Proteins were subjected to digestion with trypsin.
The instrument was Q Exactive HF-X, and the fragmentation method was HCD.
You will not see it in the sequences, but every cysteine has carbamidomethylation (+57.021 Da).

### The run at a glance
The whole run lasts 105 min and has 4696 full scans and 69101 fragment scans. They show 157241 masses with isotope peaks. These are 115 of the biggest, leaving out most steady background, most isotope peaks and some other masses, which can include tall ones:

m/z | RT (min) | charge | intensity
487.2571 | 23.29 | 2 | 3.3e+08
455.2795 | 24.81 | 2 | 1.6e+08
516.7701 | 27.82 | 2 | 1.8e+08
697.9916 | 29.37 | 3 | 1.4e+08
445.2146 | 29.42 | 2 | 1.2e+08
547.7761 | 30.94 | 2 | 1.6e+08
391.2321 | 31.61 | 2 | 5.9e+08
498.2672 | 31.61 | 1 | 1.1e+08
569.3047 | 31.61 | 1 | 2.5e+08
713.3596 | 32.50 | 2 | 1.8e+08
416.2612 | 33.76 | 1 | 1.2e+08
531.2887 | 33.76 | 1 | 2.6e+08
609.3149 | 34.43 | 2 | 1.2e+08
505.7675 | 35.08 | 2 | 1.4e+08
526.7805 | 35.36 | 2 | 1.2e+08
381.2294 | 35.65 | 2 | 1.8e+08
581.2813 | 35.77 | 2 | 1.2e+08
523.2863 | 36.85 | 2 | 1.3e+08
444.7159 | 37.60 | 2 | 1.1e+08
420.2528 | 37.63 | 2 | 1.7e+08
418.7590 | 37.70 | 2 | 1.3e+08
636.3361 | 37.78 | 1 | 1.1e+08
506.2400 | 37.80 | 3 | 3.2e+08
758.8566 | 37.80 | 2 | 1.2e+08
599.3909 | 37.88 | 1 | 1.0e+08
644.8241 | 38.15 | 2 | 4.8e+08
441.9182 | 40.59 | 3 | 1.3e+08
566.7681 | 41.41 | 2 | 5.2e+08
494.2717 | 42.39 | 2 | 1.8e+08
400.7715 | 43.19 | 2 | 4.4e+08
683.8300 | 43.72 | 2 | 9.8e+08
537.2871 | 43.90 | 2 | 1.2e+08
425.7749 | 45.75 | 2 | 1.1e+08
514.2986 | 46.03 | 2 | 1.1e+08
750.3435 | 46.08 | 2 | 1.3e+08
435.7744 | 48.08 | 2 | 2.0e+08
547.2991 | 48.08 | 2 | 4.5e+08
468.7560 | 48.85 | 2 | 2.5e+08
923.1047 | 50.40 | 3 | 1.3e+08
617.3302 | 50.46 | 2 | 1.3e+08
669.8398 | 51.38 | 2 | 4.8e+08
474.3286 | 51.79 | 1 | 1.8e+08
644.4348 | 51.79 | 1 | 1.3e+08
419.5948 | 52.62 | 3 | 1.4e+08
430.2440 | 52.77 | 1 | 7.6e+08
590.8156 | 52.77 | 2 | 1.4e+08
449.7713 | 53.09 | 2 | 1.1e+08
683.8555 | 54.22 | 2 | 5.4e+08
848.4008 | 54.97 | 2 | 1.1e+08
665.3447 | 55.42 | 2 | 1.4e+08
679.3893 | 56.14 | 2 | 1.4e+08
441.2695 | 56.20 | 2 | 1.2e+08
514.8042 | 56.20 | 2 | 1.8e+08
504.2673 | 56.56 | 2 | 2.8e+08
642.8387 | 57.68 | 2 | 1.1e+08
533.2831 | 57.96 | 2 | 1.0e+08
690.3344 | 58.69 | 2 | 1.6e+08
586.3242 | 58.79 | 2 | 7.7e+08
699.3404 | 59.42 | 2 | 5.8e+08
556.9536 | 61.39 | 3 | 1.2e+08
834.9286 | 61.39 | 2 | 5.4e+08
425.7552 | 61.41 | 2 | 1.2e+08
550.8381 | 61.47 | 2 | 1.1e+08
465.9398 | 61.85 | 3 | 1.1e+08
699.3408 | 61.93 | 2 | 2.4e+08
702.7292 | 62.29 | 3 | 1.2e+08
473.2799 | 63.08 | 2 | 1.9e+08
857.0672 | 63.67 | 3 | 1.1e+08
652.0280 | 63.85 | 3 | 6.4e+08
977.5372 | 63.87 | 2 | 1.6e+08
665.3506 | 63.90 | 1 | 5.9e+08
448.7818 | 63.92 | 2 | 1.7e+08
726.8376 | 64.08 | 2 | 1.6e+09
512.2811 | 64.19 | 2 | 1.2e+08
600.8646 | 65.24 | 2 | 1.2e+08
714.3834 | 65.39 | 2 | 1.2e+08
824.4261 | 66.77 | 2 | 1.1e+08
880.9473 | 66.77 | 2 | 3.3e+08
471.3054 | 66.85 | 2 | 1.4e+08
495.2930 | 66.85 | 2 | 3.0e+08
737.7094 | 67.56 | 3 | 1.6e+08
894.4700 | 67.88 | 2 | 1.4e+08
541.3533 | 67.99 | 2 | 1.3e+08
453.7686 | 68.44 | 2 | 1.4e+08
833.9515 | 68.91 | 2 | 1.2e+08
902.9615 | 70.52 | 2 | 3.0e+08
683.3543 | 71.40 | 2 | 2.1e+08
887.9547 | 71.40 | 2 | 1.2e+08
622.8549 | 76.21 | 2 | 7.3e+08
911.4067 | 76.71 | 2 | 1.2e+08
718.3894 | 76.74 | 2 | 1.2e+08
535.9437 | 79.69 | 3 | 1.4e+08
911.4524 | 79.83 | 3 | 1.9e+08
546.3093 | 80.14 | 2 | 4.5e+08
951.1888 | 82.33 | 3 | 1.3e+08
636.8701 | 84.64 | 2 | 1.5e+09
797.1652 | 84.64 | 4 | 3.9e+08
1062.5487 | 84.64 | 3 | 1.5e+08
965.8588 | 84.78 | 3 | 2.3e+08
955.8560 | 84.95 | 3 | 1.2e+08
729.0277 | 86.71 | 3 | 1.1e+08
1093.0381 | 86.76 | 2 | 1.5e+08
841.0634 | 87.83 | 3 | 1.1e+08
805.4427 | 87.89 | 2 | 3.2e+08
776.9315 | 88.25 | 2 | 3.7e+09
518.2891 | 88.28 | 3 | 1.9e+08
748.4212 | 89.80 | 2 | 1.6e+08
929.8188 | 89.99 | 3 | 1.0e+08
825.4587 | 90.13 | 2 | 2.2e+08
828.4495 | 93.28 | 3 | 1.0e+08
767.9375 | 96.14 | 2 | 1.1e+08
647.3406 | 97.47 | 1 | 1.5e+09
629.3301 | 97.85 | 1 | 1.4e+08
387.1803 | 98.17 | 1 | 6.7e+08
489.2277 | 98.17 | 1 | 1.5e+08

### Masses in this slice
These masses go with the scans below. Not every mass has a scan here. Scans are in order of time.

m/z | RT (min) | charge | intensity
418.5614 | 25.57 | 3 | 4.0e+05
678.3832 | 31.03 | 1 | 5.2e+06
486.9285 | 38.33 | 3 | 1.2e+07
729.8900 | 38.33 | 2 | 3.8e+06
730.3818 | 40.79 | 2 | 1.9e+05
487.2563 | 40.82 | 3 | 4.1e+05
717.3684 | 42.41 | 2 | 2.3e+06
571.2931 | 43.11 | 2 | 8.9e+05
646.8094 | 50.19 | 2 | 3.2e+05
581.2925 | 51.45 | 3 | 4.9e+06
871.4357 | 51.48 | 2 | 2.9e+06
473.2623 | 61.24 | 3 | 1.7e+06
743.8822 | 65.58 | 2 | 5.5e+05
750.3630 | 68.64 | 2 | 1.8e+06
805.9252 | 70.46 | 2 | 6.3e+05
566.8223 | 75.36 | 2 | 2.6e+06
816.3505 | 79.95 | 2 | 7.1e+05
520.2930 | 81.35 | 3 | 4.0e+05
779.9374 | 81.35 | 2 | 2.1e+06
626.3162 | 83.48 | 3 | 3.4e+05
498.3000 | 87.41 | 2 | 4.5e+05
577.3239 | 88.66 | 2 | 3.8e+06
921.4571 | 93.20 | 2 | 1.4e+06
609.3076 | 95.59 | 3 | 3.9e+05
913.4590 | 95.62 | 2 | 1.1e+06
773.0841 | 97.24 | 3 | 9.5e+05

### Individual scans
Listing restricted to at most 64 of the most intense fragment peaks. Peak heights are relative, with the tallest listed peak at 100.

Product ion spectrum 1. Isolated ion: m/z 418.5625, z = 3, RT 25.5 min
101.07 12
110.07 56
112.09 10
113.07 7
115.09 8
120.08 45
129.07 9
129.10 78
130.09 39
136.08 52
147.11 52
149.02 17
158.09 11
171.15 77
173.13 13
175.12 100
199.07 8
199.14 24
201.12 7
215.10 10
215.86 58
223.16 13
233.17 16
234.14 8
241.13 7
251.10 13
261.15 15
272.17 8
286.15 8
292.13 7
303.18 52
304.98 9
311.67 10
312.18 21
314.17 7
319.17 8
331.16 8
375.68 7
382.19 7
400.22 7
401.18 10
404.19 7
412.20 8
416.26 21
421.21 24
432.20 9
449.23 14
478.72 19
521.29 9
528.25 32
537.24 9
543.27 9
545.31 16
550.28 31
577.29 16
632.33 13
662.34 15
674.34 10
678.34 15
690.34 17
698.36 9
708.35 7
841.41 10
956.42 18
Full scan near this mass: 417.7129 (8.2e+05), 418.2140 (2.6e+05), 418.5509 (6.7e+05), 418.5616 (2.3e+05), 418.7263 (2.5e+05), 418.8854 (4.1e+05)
Peaks accounted for:
175.12: y_1
303.18: y_3
416.26: y_4
545.31: y_5
521.29: b_4
261.15: b_4²⁺
311.67: b_5²⁺
158.09: y_1-NH3
286.15: y_3-NH3
314.17: int(ELA)
110.07: imm(H)
112.09: imm(R-NH3)
Candidate sequences:
1. RHLNTSELAGR | 99%

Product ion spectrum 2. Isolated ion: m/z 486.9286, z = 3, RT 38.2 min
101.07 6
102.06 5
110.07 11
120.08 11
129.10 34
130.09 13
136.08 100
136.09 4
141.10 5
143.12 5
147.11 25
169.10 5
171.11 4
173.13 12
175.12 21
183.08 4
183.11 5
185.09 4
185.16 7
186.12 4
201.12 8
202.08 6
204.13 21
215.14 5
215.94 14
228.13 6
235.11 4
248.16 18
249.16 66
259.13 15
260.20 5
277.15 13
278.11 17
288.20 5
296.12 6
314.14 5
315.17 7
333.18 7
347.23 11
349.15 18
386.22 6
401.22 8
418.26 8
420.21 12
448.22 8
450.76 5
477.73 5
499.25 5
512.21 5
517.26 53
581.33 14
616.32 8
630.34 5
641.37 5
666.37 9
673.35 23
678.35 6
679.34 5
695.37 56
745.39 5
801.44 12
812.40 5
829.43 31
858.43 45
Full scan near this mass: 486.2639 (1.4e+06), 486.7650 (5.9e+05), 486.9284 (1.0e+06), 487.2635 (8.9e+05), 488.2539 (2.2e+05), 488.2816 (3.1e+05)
Peaks accounted for:
147.11: y_1
204.13: y_2
333.18: y_3
420.21: y_4
517.26: y_5
259.13: y_5²⁺
616.32: y_11²⁺
673.35: y_12²⁺
228.13: b_2
666.37: b_6
829.43: b_7
129.10: y_1-H2O
130.09: y_1-NH3
186.12: y_2-H2O
315.17: y_3-H2O
499.25: y_5-H2O
812.40: b_7-NH3
801.44: a_7
296.12: int(PSE-H2O)
314.14: int(PSE)
102.06: imm(E)
136.08: imm(Y)
Candidate sequences:
1. LNNRPAYLPSEGK | 99%

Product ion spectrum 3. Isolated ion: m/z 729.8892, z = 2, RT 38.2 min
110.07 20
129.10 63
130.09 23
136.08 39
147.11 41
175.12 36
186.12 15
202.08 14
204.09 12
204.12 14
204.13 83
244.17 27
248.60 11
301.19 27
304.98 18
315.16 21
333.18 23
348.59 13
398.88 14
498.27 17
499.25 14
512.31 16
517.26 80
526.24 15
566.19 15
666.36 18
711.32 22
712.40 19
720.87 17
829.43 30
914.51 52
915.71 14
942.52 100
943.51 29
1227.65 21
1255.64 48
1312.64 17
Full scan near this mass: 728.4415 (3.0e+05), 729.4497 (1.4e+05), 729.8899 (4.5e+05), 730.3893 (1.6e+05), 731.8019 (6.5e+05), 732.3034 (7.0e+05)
The same neutral mass as scan 2, in a different charge state and at about the same time. Shared peaks include scan 2's b_6, b_7, y_1, y_2, y_3 and y_5.
Peaks accounted for:
147.11: y_1
204.13: y_2
333.18: y_3
517.26: y_5
498.27: b_4
666.36: b_6
829.43: b_7
942.52: b_8
1255.64: b_11
1312.64: b_12
129.10: y_1-H2O
130.09: y_1-NH3
186.12: y_2-H2O
315.16: y_3-H2O
499.25: y_5-H2O
914.51: a_8
1227.65: a_11
720.87: p-H2O²⁺
136.08: imm(Y)
Candidate sequences:
1. LNNRPAYLPSEGK | 99%

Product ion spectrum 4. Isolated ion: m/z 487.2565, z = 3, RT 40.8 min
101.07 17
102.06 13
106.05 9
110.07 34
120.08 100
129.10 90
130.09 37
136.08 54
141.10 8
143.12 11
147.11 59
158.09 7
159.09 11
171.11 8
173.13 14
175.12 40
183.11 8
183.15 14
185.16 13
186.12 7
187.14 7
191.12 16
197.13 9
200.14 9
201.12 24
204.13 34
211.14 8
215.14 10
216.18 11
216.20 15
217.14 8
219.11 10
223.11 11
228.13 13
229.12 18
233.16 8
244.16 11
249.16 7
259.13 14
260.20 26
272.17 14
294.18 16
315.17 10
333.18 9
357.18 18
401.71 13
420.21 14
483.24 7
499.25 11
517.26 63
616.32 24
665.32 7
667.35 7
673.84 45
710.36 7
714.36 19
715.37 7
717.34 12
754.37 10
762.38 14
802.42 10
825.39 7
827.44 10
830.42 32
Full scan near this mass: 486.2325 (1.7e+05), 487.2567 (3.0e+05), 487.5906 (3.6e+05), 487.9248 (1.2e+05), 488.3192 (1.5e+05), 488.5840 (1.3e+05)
Relative to scan 2, the neutral mass is about 0.98 Da heavier. Recurring here: that scan's y_1, y_2, y_3, y_4, y_5, y_5²⁺ and y_11²⁺. Shifted by that mass, divided by the ion's charge: that scan's b_2 to 229.12, b_6 to 667.35, b_7 to 830.42, y_12²⁺ to 673.84.
Peaks accounted for:
147.11: y_1
204.13: y_2
333.18: y_3
420.21: y_4
517.26: y_5
259.13: y_5²⁺
616.32: y_11²⁺
673.84: y_12²⁺
229.12: b_2
667.35: b_6
830.42: b_7
129.10: y_1-H2O
130.09: y_1-NH3
186.12: y_2-H2O
499.25: y_5-H2O
665.32: y_12-NH3²⁺
201.12: a_2
315.17: a_3
802.42: a_7
102.06: imm(E)
136.08: imm(Y)
Candidate sequences:
1. LN(+0.98)NRPAYLPSEGK | 95%

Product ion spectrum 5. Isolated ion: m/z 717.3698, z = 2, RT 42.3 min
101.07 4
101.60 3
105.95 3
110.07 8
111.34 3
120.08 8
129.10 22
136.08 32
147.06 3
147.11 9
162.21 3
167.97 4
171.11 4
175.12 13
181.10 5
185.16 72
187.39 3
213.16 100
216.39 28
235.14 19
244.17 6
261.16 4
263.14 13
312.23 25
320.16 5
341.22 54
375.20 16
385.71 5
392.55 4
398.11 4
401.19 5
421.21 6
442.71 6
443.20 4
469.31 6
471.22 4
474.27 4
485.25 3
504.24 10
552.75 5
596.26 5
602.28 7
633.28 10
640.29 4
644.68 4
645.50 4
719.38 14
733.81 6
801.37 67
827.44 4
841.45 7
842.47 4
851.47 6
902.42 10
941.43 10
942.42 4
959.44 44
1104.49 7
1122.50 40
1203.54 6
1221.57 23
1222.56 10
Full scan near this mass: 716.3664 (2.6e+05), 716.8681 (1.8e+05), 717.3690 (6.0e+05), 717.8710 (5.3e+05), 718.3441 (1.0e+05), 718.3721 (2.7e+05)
Peaks accounted for:
147.11: y_1
261.16: y_3
375.20: y_5
504.24: y_6
633.28: y_7
801.37: y_9
401.19: y_9²⁺
902.42: y_10
959.44: y_11
1122.50: y_12
1221.57: y_13
213.16: b_2
312.23: b_3
129.10: y_1-H2O
442.71: y_10-H2O²⁺
443.20: y_10-NH3²⁺
941.43: y_11-H2O
942.42: y_11-NH3
471.22: y_11-H2O²⁺
1104.49: y_12-H2O
552.75: y_12-H2O²⁺
602.28: y_13-H2O²⁺
185.16: a_2
235.14: int(VY-CO)
263.14: int(VY)
320.16: int(VYG)
421.21: int(VYGT)
136.08: imm(Y)
Candidate sequences:
1. VIVYGTPAEEGGGGK | 99%

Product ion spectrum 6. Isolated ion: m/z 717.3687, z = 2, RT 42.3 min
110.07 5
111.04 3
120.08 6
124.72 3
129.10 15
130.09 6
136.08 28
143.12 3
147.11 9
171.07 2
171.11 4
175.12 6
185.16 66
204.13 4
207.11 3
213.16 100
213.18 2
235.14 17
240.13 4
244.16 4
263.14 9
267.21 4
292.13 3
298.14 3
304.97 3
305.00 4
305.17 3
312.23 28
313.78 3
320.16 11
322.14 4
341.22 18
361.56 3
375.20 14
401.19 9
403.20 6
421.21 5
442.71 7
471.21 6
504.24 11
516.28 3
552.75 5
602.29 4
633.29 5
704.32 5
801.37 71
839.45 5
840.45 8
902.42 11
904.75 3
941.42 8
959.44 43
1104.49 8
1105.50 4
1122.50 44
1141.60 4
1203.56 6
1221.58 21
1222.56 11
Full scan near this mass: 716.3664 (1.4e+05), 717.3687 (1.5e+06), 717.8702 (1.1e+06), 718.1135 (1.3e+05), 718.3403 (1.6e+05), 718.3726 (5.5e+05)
Same precursor as scan 5 and at about the same time. The peaks in common include scan 5's y_6, y_7, y_9, y_9²⁺, y_10, y_11, y_12 and y_13.
Peaks accounted for:
147.11: y_1
204.13: y_2
375.20: y_5
504.24: y_6
633.29: y_7
704.32: y_8
801.37: y_9
401.19: y_9²⁺
902.42: y_10
959.44: y_11
1122.50: y_12
1221.58: y_13
213.16: b_2
312.23: b_3
129.10: y_1-H2O
130.09: y_1-NH3
442.71: y_10-H2O²⁺
941.42: y_11-H2O
471.21: y_11-H2O²⁺
1104.49: y_12-H2O
552.75: y_12-H2O²⁺
1203.56: y_13-H2O
602.29: y_13-H2O²⁺
185.16: a_2
235.14: int(VY-CO)
263.14: int(VY)
298.14: int(PAE)
320.16: int(VYG)
322.14: int(YGT)
421.21: int(VYGT)
136.08: imm(Y)
Candidate sequences:
1. VIVYGTPAEEGGGGK | 99%

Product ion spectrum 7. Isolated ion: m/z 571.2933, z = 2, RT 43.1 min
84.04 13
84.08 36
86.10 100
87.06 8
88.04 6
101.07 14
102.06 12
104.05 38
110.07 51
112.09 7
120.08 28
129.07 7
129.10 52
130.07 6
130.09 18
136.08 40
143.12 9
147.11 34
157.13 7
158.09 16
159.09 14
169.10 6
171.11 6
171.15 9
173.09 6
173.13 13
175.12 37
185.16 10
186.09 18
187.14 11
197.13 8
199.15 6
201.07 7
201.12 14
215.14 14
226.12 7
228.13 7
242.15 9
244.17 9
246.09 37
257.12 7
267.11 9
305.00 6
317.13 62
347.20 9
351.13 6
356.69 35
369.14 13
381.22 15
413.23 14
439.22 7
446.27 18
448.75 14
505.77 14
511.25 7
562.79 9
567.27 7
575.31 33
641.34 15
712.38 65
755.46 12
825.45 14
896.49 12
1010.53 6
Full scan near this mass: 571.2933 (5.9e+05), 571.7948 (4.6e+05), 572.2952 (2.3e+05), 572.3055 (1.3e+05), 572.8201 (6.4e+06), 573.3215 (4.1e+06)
Peaks accounted for:
175.12: y_1
347.20: y_3
446.27: y_4
575.31: y_5
712.38: y_6
356.69: y_6²⁺
825.45: y_7
413.23: y_7²⁺
896.49: y_8
448.75: y_8²⁺
1010.53: y_9
505.77: y_9²⁺
246.09: b_2
317.13: b_3
567.27: b_5
158.09: y_1-NH3
173.09: int(TA)
173.13: int(VT-CO)
186.09: int(NA)
201.12: int(VT)
84.04: imm(E-H2O)
86.10: imm(L/I)
87.06: imm(N)
102.06: imm(E)
104.05: imm(M)
110.07: imm(H)
112.09: imm(R-NH3)
Candidate sequences:
1. MNALHEVTAR | 99%

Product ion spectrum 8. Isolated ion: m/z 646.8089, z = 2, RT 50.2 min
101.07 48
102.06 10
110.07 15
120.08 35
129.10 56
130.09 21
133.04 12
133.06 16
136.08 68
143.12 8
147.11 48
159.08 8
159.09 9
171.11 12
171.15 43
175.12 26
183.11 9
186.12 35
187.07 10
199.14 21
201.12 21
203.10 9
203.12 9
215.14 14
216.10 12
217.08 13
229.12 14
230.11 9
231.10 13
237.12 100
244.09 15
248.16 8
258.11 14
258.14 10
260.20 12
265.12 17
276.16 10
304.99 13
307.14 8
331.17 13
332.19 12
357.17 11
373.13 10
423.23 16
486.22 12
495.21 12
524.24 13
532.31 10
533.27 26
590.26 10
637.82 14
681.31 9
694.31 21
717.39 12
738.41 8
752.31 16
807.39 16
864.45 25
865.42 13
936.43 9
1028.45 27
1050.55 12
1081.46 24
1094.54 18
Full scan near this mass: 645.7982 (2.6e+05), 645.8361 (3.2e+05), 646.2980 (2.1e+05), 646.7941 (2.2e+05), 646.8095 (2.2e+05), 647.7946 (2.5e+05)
Peaks accounted for: none
Candidate sequences: no peptide assigned

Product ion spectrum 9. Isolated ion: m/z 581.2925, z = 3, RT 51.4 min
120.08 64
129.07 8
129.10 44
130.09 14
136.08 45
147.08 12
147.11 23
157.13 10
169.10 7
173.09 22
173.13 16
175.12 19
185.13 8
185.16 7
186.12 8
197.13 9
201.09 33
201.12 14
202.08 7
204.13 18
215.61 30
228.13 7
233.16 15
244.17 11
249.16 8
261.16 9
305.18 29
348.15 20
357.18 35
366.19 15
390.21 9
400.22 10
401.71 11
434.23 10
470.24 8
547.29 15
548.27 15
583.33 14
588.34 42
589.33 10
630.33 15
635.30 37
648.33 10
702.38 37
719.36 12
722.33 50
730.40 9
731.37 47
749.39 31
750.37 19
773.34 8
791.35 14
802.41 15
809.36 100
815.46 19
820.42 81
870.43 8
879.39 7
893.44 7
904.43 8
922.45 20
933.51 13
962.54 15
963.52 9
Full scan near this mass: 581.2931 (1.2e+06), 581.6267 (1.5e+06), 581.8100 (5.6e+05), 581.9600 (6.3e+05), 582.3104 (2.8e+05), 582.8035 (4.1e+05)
Peaks accounted for:
147.11: y_1
204.13: y_2
305.18: y_3
434.23: y_4
548.27: y_5
635.30: y_6
722.33: y_7
809.36: y_8
922.45: y_9
186.12: b_2
400.22: b_4
547.29: b_5
648.33: b_6
749.39: b_7
820.42: b_8
933.51: b_9
129.10: y_1-H2O
130.09: y_1-NH3
791.35: y_8-H2O
904.43: y_9-H2O
169.10: b_2-NH3
630.33: b_6-H2O
731.37: b_7-H2O
366.19: b_7-H2O²⁺
802.41: b_8-H2O
401.71: b_8-H2O²⁺
157.13: int(AL-CO)
173.09: int(TA)
173.13: int(LS-CO)
185.13: int(AL)
201.12: int(LS)
202.08: int(SN)
120.08: imm(F)
Candidate sequences:
1. KGVDFTTALSSSNETGK | 99%
Another precursor seems to contribute: RQGQIFMECSITNR [z=3] - y_1 175.12, y_3 390.21, b_4 470.24, b_5 583.33, b_6 730.40, y_7 879.39

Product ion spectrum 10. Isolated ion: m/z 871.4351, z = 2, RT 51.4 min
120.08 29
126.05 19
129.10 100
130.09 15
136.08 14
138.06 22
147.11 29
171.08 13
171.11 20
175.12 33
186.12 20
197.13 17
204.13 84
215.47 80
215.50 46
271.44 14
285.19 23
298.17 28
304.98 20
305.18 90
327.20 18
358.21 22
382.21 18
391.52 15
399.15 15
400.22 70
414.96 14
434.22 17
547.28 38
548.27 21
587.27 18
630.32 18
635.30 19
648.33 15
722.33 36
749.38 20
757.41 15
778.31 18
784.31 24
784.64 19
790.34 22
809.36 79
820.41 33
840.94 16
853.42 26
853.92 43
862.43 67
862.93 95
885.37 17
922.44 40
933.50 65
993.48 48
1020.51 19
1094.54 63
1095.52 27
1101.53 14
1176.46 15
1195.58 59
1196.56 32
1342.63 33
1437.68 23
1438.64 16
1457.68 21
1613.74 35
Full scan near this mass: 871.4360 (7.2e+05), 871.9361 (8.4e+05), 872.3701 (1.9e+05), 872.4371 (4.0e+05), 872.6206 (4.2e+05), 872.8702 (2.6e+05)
The same neutral mass as scan 9, in a different charge state and at about the same time. Recurring here: that scan's y_2, y_3, y_4, y_5, y_6, y_7, y_8 and y_9.
Peaks accounted for:
147.11: y_1
204.13: y_2
305.18: y_3
434.22: y_4
548.27: y_5
635.30: y_6
722.33: y_7
809.36: y_8
922.44: y_9
993.48: y_10
1094.54: y_11
1195.58: y_12
1342.63: y_13
1457.68: y_14
1613.74: y_16
186.12: b_2
285.19: b_3
400.22: b_4
547.28: b_5
648.33: b_6
749.38: b_7
820.41: b_8
933.50: b_9
1437.68: b_14
129.10: y_1-H2O
130.09: y_1-NH3
382.21: b_4-H2O
630.32: b_6-H2O
862.43: p-H2O²⁺
862.93: p-NH3²⁺
120.08: imm(F)
Candidate sequences:
1. KGVDFTTALSSSNETGK | 99%

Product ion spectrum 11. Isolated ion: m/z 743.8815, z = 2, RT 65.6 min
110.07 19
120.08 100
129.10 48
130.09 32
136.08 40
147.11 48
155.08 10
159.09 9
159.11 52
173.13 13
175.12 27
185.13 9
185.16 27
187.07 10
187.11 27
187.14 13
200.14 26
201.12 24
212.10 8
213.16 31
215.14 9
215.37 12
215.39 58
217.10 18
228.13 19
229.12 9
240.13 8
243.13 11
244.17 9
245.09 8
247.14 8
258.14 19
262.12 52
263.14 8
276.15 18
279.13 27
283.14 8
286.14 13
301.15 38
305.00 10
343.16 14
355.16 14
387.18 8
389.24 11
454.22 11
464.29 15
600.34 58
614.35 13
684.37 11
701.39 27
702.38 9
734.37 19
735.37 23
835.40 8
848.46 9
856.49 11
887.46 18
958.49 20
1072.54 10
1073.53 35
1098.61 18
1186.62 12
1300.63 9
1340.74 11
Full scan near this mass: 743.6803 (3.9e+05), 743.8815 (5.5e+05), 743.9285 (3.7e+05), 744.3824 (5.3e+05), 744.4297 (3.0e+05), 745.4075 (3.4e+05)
Peaks accounted for:
147.11: y_1
600.34: y_5
701.39: y_6
887.46: y_7
958.49: y_8
1073.53: y_9
1186.62: y_10
1300.63: y_11
187.11: b_2
301.15: b_3
129.10: y_1-H2O
130.09: y_1-NH3
283.14: b_3-H2O
159.11: a_2
735.37: p-NH3²⁺
343.16: int(NLD)
355.16: int(PEQ)
159.09: imm(W)
Candidate sequences:
1. SVNLDAWTPEQVK | 99%

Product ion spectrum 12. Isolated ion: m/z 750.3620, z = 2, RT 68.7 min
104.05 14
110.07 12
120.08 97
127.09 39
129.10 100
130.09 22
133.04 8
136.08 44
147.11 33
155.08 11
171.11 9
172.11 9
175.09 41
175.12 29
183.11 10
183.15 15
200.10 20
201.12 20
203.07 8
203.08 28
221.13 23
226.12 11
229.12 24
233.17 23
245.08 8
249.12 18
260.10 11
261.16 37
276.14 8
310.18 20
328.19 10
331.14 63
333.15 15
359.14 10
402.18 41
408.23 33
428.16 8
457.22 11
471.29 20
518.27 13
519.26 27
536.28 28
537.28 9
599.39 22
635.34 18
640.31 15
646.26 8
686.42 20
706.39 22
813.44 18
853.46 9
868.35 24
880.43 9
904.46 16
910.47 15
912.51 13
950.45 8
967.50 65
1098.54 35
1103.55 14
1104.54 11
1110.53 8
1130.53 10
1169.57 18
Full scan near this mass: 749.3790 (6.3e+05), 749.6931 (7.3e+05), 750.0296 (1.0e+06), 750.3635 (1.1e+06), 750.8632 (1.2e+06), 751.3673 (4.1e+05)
Peaks accounted for:
147.11: y_1
261.16: y_2
408.23: y_3
536.28: y_4
635.34: y_5
706.39: y_6
853.46: y_7
910.47: y_8
967.50: y_9
1098.54: y_10
1169.57: y_11
203.08: b_2
331.14: b_3
402.18: b_4
129.10: y_1-H2O
130.09: y_1-NH3
519.26: y_4-NH3
950.45: y_9-NH3
175.09: a_2
171.11: int(AV)
172.11: int(QA-CO)
200.10: int(QA)
260.10: int(MQ)
276.14: int(QF)
333.15: int(GGFA)
104.05: imm(M)
120.08: imm(F)
Candidate sequences:
1. AMQAMGGFAVQFNK | 99%

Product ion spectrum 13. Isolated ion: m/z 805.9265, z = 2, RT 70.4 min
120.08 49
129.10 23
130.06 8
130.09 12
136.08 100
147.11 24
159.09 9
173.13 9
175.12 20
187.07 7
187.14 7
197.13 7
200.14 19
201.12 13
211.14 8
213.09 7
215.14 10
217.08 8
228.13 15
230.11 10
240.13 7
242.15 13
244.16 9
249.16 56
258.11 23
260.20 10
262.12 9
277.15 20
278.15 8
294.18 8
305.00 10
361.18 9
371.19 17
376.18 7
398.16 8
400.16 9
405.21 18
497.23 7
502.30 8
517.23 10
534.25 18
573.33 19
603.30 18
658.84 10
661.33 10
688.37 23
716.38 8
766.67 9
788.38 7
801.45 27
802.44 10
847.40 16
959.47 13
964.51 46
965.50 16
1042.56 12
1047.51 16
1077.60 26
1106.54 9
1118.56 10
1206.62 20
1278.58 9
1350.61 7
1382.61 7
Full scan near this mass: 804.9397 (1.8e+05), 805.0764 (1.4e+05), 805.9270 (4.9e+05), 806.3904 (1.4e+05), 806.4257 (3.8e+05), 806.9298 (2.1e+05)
Peaks accounted for:
147.11: y_1
260.20: y_2
502.30: y_4
573.33: y_5
688.37: y_6
801.45: y_7
964.51: y_8
1077.60: y_9
1206.62: y_10
277.15: b_2
405.21: b_3
534.25: b_4
129.10: y_1-H2O
130.09: y_1-NH3
658.84: y_11-H2O²⁺
517.23: b_4-NH3
249.16: a_2
187.07: int(DA)
230.11: int(QE-CO)
242.15: int(LQ)
258.11: int(QE)
371.19: int(LQE)
136.08: imm(Y)
Candidate sequences:
1. YLQELYLDANQIK | 99%

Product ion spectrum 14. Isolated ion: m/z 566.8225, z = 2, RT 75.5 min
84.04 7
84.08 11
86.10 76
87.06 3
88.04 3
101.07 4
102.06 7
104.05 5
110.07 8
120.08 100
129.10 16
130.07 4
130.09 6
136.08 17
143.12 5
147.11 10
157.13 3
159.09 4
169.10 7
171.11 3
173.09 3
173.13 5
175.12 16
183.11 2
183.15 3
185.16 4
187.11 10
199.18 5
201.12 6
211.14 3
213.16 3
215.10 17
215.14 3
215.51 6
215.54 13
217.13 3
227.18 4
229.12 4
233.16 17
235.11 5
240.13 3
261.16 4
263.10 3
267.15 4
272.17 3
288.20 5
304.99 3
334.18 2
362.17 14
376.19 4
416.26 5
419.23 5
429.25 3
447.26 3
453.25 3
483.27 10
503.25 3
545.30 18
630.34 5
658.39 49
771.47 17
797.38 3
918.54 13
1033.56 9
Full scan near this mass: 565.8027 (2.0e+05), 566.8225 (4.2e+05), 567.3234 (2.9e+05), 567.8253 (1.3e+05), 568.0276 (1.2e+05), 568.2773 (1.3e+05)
Peaks accounted for:
175.12: y_1
288.20: y_2
416.26: y_3
545.30: y_4
658.39: y_5
771.47: y_6
918.54: y_7
1033.56: y_8
215.10: b_2
362.17: b_3
187.11: a_2
334.18: a_3
199.18: int(IL-CO)
227.18: int(IL)
233.16: int(FI-CO)
235.11: int(DF-CO)
261.16: int(FI)
263.10: int(DF)
376.19: int(DFI)
84.04: imm(E-H2O)
86.10: imm(L/I)
88.04: imm(D)
101.07: imm(Q)
102.06: imm(E)
120.08: imm(F)
Candidate sequences:
1. VDFILEQIR | 99%

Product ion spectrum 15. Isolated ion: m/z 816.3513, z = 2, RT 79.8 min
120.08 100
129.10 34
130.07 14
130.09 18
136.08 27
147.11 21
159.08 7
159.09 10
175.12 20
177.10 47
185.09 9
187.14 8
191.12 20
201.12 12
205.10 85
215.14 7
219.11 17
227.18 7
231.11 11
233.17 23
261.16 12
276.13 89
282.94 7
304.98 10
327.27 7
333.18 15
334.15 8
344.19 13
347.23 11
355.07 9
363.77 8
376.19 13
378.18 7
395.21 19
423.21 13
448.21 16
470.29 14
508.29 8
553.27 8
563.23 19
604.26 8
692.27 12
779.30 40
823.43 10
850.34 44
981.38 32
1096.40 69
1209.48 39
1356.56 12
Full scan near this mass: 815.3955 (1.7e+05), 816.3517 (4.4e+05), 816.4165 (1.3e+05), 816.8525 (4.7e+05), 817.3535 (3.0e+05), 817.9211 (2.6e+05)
Peaks accounted for:
147.11: y_1
333.18: y_3
448.21: y_4
563.23: y_5
692.27: y_6
779.30: y_7
850.34: y_8
981.38: y_9
1096.40: y_10
1209.48: y_11
1356.56: y_12
205.10: b_2
276.13: b_3
423.21: b_4
129.10: y_1-H2O
130.09: y_1-NH3
177.10: a_2
395.21: a_4
159.08: int(AS)
191.12: int(FA-CO)
219.11: int(FA)
233.17: int(FL-CO)
261.16: int(FL)
376.19: int(FLD)
120.08: imm(F)
Candidate sequences:
1. GFAFLDMASEDDADK | 99%

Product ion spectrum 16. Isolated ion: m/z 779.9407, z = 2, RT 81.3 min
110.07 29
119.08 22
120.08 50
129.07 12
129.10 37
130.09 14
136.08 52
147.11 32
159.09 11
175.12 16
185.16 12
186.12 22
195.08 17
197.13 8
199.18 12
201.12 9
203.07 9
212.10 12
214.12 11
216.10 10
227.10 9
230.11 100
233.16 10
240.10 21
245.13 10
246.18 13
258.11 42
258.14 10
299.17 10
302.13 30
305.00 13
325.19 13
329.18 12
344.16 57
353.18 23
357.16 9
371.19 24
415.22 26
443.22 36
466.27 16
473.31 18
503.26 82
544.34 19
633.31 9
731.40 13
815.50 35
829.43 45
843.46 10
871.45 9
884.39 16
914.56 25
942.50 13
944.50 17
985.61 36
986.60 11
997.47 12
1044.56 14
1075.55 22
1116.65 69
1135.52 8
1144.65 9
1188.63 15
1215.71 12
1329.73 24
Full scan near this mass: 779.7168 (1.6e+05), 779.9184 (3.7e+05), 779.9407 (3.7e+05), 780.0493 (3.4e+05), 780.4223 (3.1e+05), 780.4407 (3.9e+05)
Peaks accounted for:
147.11: y_1
246.18: y_2
473.31: y_4
544.34: y_5
815.50: y_8
914.56: y_9
985.61: y_10
1116.65: y_11
1215.71: y_12
1329.73: y_13
230.11: b_2
344.16: b_3
443.22: b_4
129.10: y_1-H2O
130.09: y_1-NH3
212.10: b_2-H2O
299.17: int(IAN)
329.18: int(AVSA)
Candidate sequences:
1. TQNVMAVSAIANIVK | 90%

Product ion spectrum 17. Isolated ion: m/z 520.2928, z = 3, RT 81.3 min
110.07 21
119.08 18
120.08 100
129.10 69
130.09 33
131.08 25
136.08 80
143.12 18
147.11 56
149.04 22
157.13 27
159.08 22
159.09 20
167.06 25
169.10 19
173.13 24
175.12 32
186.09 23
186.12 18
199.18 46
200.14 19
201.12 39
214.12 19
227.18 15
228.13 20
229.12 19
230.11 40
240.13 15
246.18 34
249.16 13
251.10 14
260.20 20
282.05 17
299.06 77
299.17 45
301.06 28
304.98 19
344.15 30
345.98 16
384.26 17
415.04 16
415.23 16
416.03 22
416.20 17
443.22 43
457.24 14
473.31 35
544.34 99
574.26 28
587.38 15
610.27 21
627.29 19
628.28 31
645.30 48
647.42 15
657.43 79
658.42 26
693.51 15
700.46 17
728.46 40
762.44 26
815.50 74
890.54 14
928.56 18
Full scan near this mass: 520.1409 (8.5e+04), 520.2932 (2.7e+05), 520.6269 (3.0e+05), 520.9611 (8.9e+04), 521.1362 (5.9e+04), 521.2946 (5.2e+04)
Same neutral mass as scan 16, at another charge and at about the same time. Shared peaks include that scan's b_2, b_3, b_4, y_1, y_2, y_4, y_5 and y_8.
Peaks accounted for:
147.11: y_1
246.18: y_2
473.31: y_4
544.34: y_5
657.43: y_6
728.46: y_7
815.50: y_8
230.11: b_2
344.15: b_3
443.22: b_4
574.26: b_5
645.30: b_6
129.10: y_1-H2O
130.09: y_1-NH3
627.29: b_6-H2O
628.28: b_6-NH3
415.23: a_4
299.17: int(IAN)
416.20: int(NVMA)
Candidate sequences:
1. TQNVMAVSAIANIVK | 99%

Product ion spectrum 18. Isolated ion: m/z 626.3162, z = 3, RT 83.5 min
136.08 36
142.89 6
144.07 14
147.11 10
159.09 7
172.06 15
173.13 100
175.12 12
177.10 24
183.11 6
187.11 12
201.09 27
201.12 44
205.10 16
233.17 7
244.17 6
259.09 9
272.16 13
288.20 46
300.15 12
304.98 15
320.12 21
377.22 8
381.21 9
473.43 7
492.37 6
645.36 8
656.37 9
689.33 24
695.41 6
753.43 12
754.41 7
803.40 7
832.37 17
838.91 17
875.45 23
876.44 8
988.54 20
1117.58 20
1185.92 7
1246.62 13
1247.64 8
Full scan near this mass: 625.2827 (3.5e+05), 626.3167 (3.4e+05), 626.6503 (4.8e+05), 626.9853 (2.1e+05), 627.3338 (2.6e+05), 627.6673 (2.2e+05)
Peaks accounted for: none
Candidate sequences: no reliable match

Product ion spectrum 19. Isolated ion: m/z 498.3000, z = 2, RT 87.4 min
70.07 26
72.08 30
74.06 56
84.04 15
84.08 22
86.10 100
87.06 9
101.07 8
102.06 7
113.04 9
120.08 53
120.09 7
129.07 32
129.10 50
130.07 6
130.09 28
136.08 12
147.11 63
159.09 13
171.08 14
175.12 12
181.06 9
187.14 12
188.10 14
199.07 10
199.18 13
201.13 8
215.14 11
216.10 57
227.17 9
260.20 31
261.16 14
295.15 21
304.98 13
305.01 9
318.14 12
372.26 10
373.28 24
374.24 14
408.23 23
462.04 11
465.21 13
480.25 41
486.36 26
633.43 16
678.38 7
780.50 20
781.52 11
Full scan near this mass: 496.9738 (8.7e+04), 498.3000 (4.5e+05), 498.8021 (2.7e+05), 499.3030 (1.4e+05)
Peaks accounted for:
147.11: y_1
260.20: y_2
373.28: y_3
486.36: y_4
633.43: y_5
780.50: y_6
216.10: b_2
129.10: y_1-H2O
130.09: y_1-NH3
199.07: b_2-NH3
74.06: a_1
188.10: a_2
199.18: int(LL-CO)
227.17: int(LL)
261.16: int(FL)
295.15: int(FF)
374.24: int(FLL)
408.23: int(FFL)
84.08: imm(K-NH3)
86.10: imm(L/I)
87.06: imm(N)
120.08: imm(F)
Candidate sequences:
1. TNFFLLLK | 99%

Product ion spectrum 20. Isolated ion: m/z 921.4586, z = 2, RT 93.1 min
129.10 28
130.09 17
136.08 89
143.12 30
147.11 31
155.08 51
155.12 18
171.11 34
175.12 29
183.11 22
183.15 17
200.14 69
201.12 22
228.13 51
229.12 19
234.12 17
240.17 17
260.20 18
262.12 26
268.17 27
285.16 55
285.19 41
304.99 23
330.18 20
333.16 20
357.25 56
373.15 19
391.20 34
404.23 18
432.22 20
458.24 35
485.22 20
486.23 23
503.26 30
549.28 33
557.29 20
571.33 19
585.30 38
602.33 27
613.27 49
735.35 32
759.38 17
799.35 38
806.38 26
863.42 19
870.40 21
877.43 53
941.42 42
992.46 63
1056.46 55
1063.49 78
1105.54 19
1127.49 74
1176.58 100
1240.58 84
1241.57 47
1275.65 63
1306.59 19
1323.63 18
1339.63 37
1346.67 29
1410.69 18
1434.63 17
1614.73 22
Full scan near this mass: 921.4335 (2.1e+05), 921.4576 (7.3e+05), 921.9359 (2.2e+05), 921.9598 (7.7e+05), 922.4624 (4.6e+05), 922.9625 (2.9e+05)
Peaks accounted for:
175.12: y_1
485.22: y_3
613.27: y_5
799.35: y_6
870.40: y_7
941.42: y_8
1056.46: y_9
1127.49: y_10
1240.58: y_11
1339.63: y_12
1410.69: y_13
171.11: b_2
285.16: b_3
432.22: b_4
503.26: b_5
602.33: b_6
549.28: y_5-CH4SO
735.35: y_6-CH4SO
877.43: y_8-CH4SO
992.46: y_9-CH4SO
1063.49: y_10-CH4SO
1176.58: y_11-CH4SO
1275.65: y_12-CH4SO
486.23: b_5-NH3
585.30: b_6-NH3
143.12: a_2
404.23: a_4
333.16: int(NFA)
136.08: imm(Y)
Candidate sequences:
1. GLNFAVLADAAWGAYM(+15.99)R | 99%

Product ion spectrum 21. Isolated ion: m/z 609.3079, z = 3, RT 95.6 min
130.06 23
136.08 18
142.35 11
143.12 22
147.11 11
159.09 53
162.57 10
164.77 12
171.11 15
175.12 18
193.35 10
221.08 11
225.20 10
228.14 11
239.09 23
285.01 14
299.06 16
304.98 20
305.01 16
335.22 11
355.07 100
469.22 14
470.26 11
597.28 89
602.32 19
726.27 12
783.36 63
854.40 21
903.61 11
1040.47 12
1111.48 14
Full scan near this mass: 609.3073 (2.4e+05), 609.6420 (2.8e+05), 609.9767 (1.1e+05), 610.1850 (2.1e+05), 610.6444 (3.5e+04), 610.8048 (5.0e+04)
Against scan 20, the neutral mass is about 16.00 Da lighter. The peaks in common include that scan's b_2, b_6 and y_1. Shifted by that mass: that scan's y_3 to 469.22, y_5 to 597.28, y_6 to 783.36, y_7 to 854.40, y_9 to 1040.47.
Peaks accounted for:
175.12: y_1
469.22: y_3
597.28: y_5
783.36: y_6
854.40: y_7
1040.47: y_9
1111.48: y_10
171.11: b_2
602.32: b_6
143.12: a_2
228.14: int(LN)
136.08: imm(Y)
159.09: imm(W)
Candidate sequences:
1. GLNFAVLADAAWGAYMR | 99%

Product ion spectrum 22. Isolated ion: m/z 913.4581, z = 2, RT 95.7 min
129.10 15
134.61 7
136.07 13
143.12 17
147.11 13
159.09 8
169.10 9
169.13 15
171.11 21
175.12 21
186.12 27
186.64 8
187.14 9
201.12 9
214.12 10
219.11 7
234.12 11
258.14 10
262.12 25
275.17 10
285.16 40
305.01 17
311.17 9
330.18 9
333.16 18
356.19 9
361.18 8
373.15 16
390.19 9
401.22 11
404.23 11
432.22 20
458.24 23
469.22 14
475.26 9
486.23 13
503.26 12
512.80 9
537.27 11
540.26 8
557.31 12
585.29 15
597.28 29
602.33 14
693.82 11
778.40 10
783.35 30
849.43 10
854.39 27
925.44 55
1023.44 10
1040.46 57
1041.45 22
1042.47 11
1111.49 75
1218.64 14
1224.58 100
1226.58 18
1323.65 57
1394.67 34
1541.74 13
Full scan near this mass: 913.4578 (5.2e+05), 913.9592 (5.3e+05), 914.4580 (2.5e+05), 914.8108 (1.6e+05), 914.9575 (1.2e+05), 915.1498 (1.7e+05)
The same neutral mass as scan 21, at another charge and at about the same time. The peaks in common include scan 21's b_6, y_1, y_3, y_5, y_6, y_7, y_9 and y_10.
Peaks accounted for:
175.12: y_1
469.22: y_3
540.26: y_4
597.28: y_5
783.35: y_6
854.39: y_7
925.44: y_8
1040.46: y_9
1111.49: y_10
1224.58: y_11
1323.65: y_12
1394.67: y_13
1541.74: y_14
171.11: b_2
285.16: b_3
432.22: b_4
503.26: b_5
602.33: b_6
1023.44: y_9-NH3
486.23: b_5-NH3
585.29: b_6-NH3
143.12: a_2
404.23: a_4
219.11: int(FA)
234.12: int(NF-CO)
262.12: int(NF)
333.16: int(NFA)
136.07: imm(Y)
159.09: imm(W)
Candidate sequences:
1. GLNFAVLADAAWGAYMR | 99%

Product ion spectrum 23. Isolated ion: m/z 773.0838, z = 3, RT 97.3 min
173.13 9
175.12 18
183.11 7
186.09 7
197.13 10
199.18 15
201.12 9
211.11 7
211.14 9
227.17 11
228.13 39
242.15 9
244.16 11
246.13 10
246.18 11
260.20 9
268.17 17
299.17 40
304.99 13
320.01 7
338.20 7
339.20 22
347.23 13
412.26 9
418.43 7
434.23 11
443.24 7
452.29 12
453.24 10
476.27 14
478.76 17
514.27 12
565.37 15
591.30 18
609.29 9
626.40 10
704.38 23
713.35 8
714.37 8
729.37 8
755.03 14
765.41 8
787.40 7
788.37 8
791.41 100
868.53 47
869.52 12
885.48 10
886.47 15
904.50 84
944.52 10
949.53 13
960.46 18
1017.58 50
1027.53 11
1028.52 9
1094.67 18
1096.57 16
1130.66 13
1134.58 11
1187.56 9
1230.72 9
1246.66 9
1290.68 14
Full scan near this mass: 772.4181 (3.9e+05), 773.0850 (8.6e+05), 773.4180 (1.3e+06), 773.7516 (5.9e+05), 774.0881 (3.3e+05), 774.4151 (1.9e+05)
Peaks accounted for:
246.18: y_2
347.23: y_3
476.27: y_4
591.30: y_5
704.38: y_6
791.41: y_7
904.50: y_8
1017.58: y_9
1130.66: y_10
1290.68: y_11
228.13: b_2
299.17: b_3
412.26: b_4
885.48: b_9
1027.53: b_11
1187.56: b_12
211.11: b_2-NH3
173.13: int(LS-CO)
183.11: int(LS-H2O)
186.09: int(NA)
199.18: int(LI-CO)
201.12: int(LS)
227.17: int(LI)
Candidate sequences:
1. INALTAATEAACLILSIDETVK | 99%

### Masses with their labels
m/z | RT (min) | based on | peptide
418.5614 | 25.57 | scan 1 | RHLNTSELAGR
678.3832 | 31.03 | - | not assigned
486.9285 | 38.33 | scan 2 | LNNRPAYLPSEGK
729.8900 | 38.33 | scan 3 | LNNRPAYLPSEGK
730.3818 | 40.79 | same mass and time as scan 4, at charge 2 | LN(+0.98)NRPAYLPSEGK
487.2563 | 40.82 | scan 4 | LN(+0.98)NRPAYLPSEGK
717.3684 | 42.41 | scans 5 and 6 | VIVYGTPAEEGGGGK
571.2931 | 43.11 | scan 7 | MNALHEVTAR
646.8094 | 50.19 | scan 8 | not assigned
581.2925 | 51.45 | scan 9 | KGVDFTTALSSSNETGK
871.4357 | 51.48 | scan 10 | KGVDFTTALSSSNETGK
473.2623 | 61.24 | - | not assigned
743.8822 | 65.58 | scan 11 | SVNLDAWTPEQVK
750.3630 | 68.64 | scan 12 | AMQAMGGFAVQFNK
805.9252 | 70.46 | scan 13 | YLQELYLDANQIK
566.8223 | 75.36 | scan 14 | VDFILEQIR
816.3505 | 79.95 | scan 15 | GFAFLDMASEDDADK
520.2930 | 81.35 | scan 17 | TQNVMAVSAIANIVK
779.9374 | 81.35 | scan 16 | TQNVMAVSAIANIVK
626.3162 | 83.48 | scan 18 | not assigned
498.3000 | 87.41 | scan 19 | TNFFLLLK
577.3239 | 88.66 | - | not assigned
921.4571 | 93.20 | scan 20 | GLNFAVLADAAWGAYM(+15.99)R
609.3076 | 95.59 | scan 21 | GLNFAVLADAAWGAYMR
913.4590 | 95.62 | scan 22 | GLNFAVLADAAWGAYMR
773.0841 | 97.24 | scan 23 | INALTAATEAACLILSIDETVK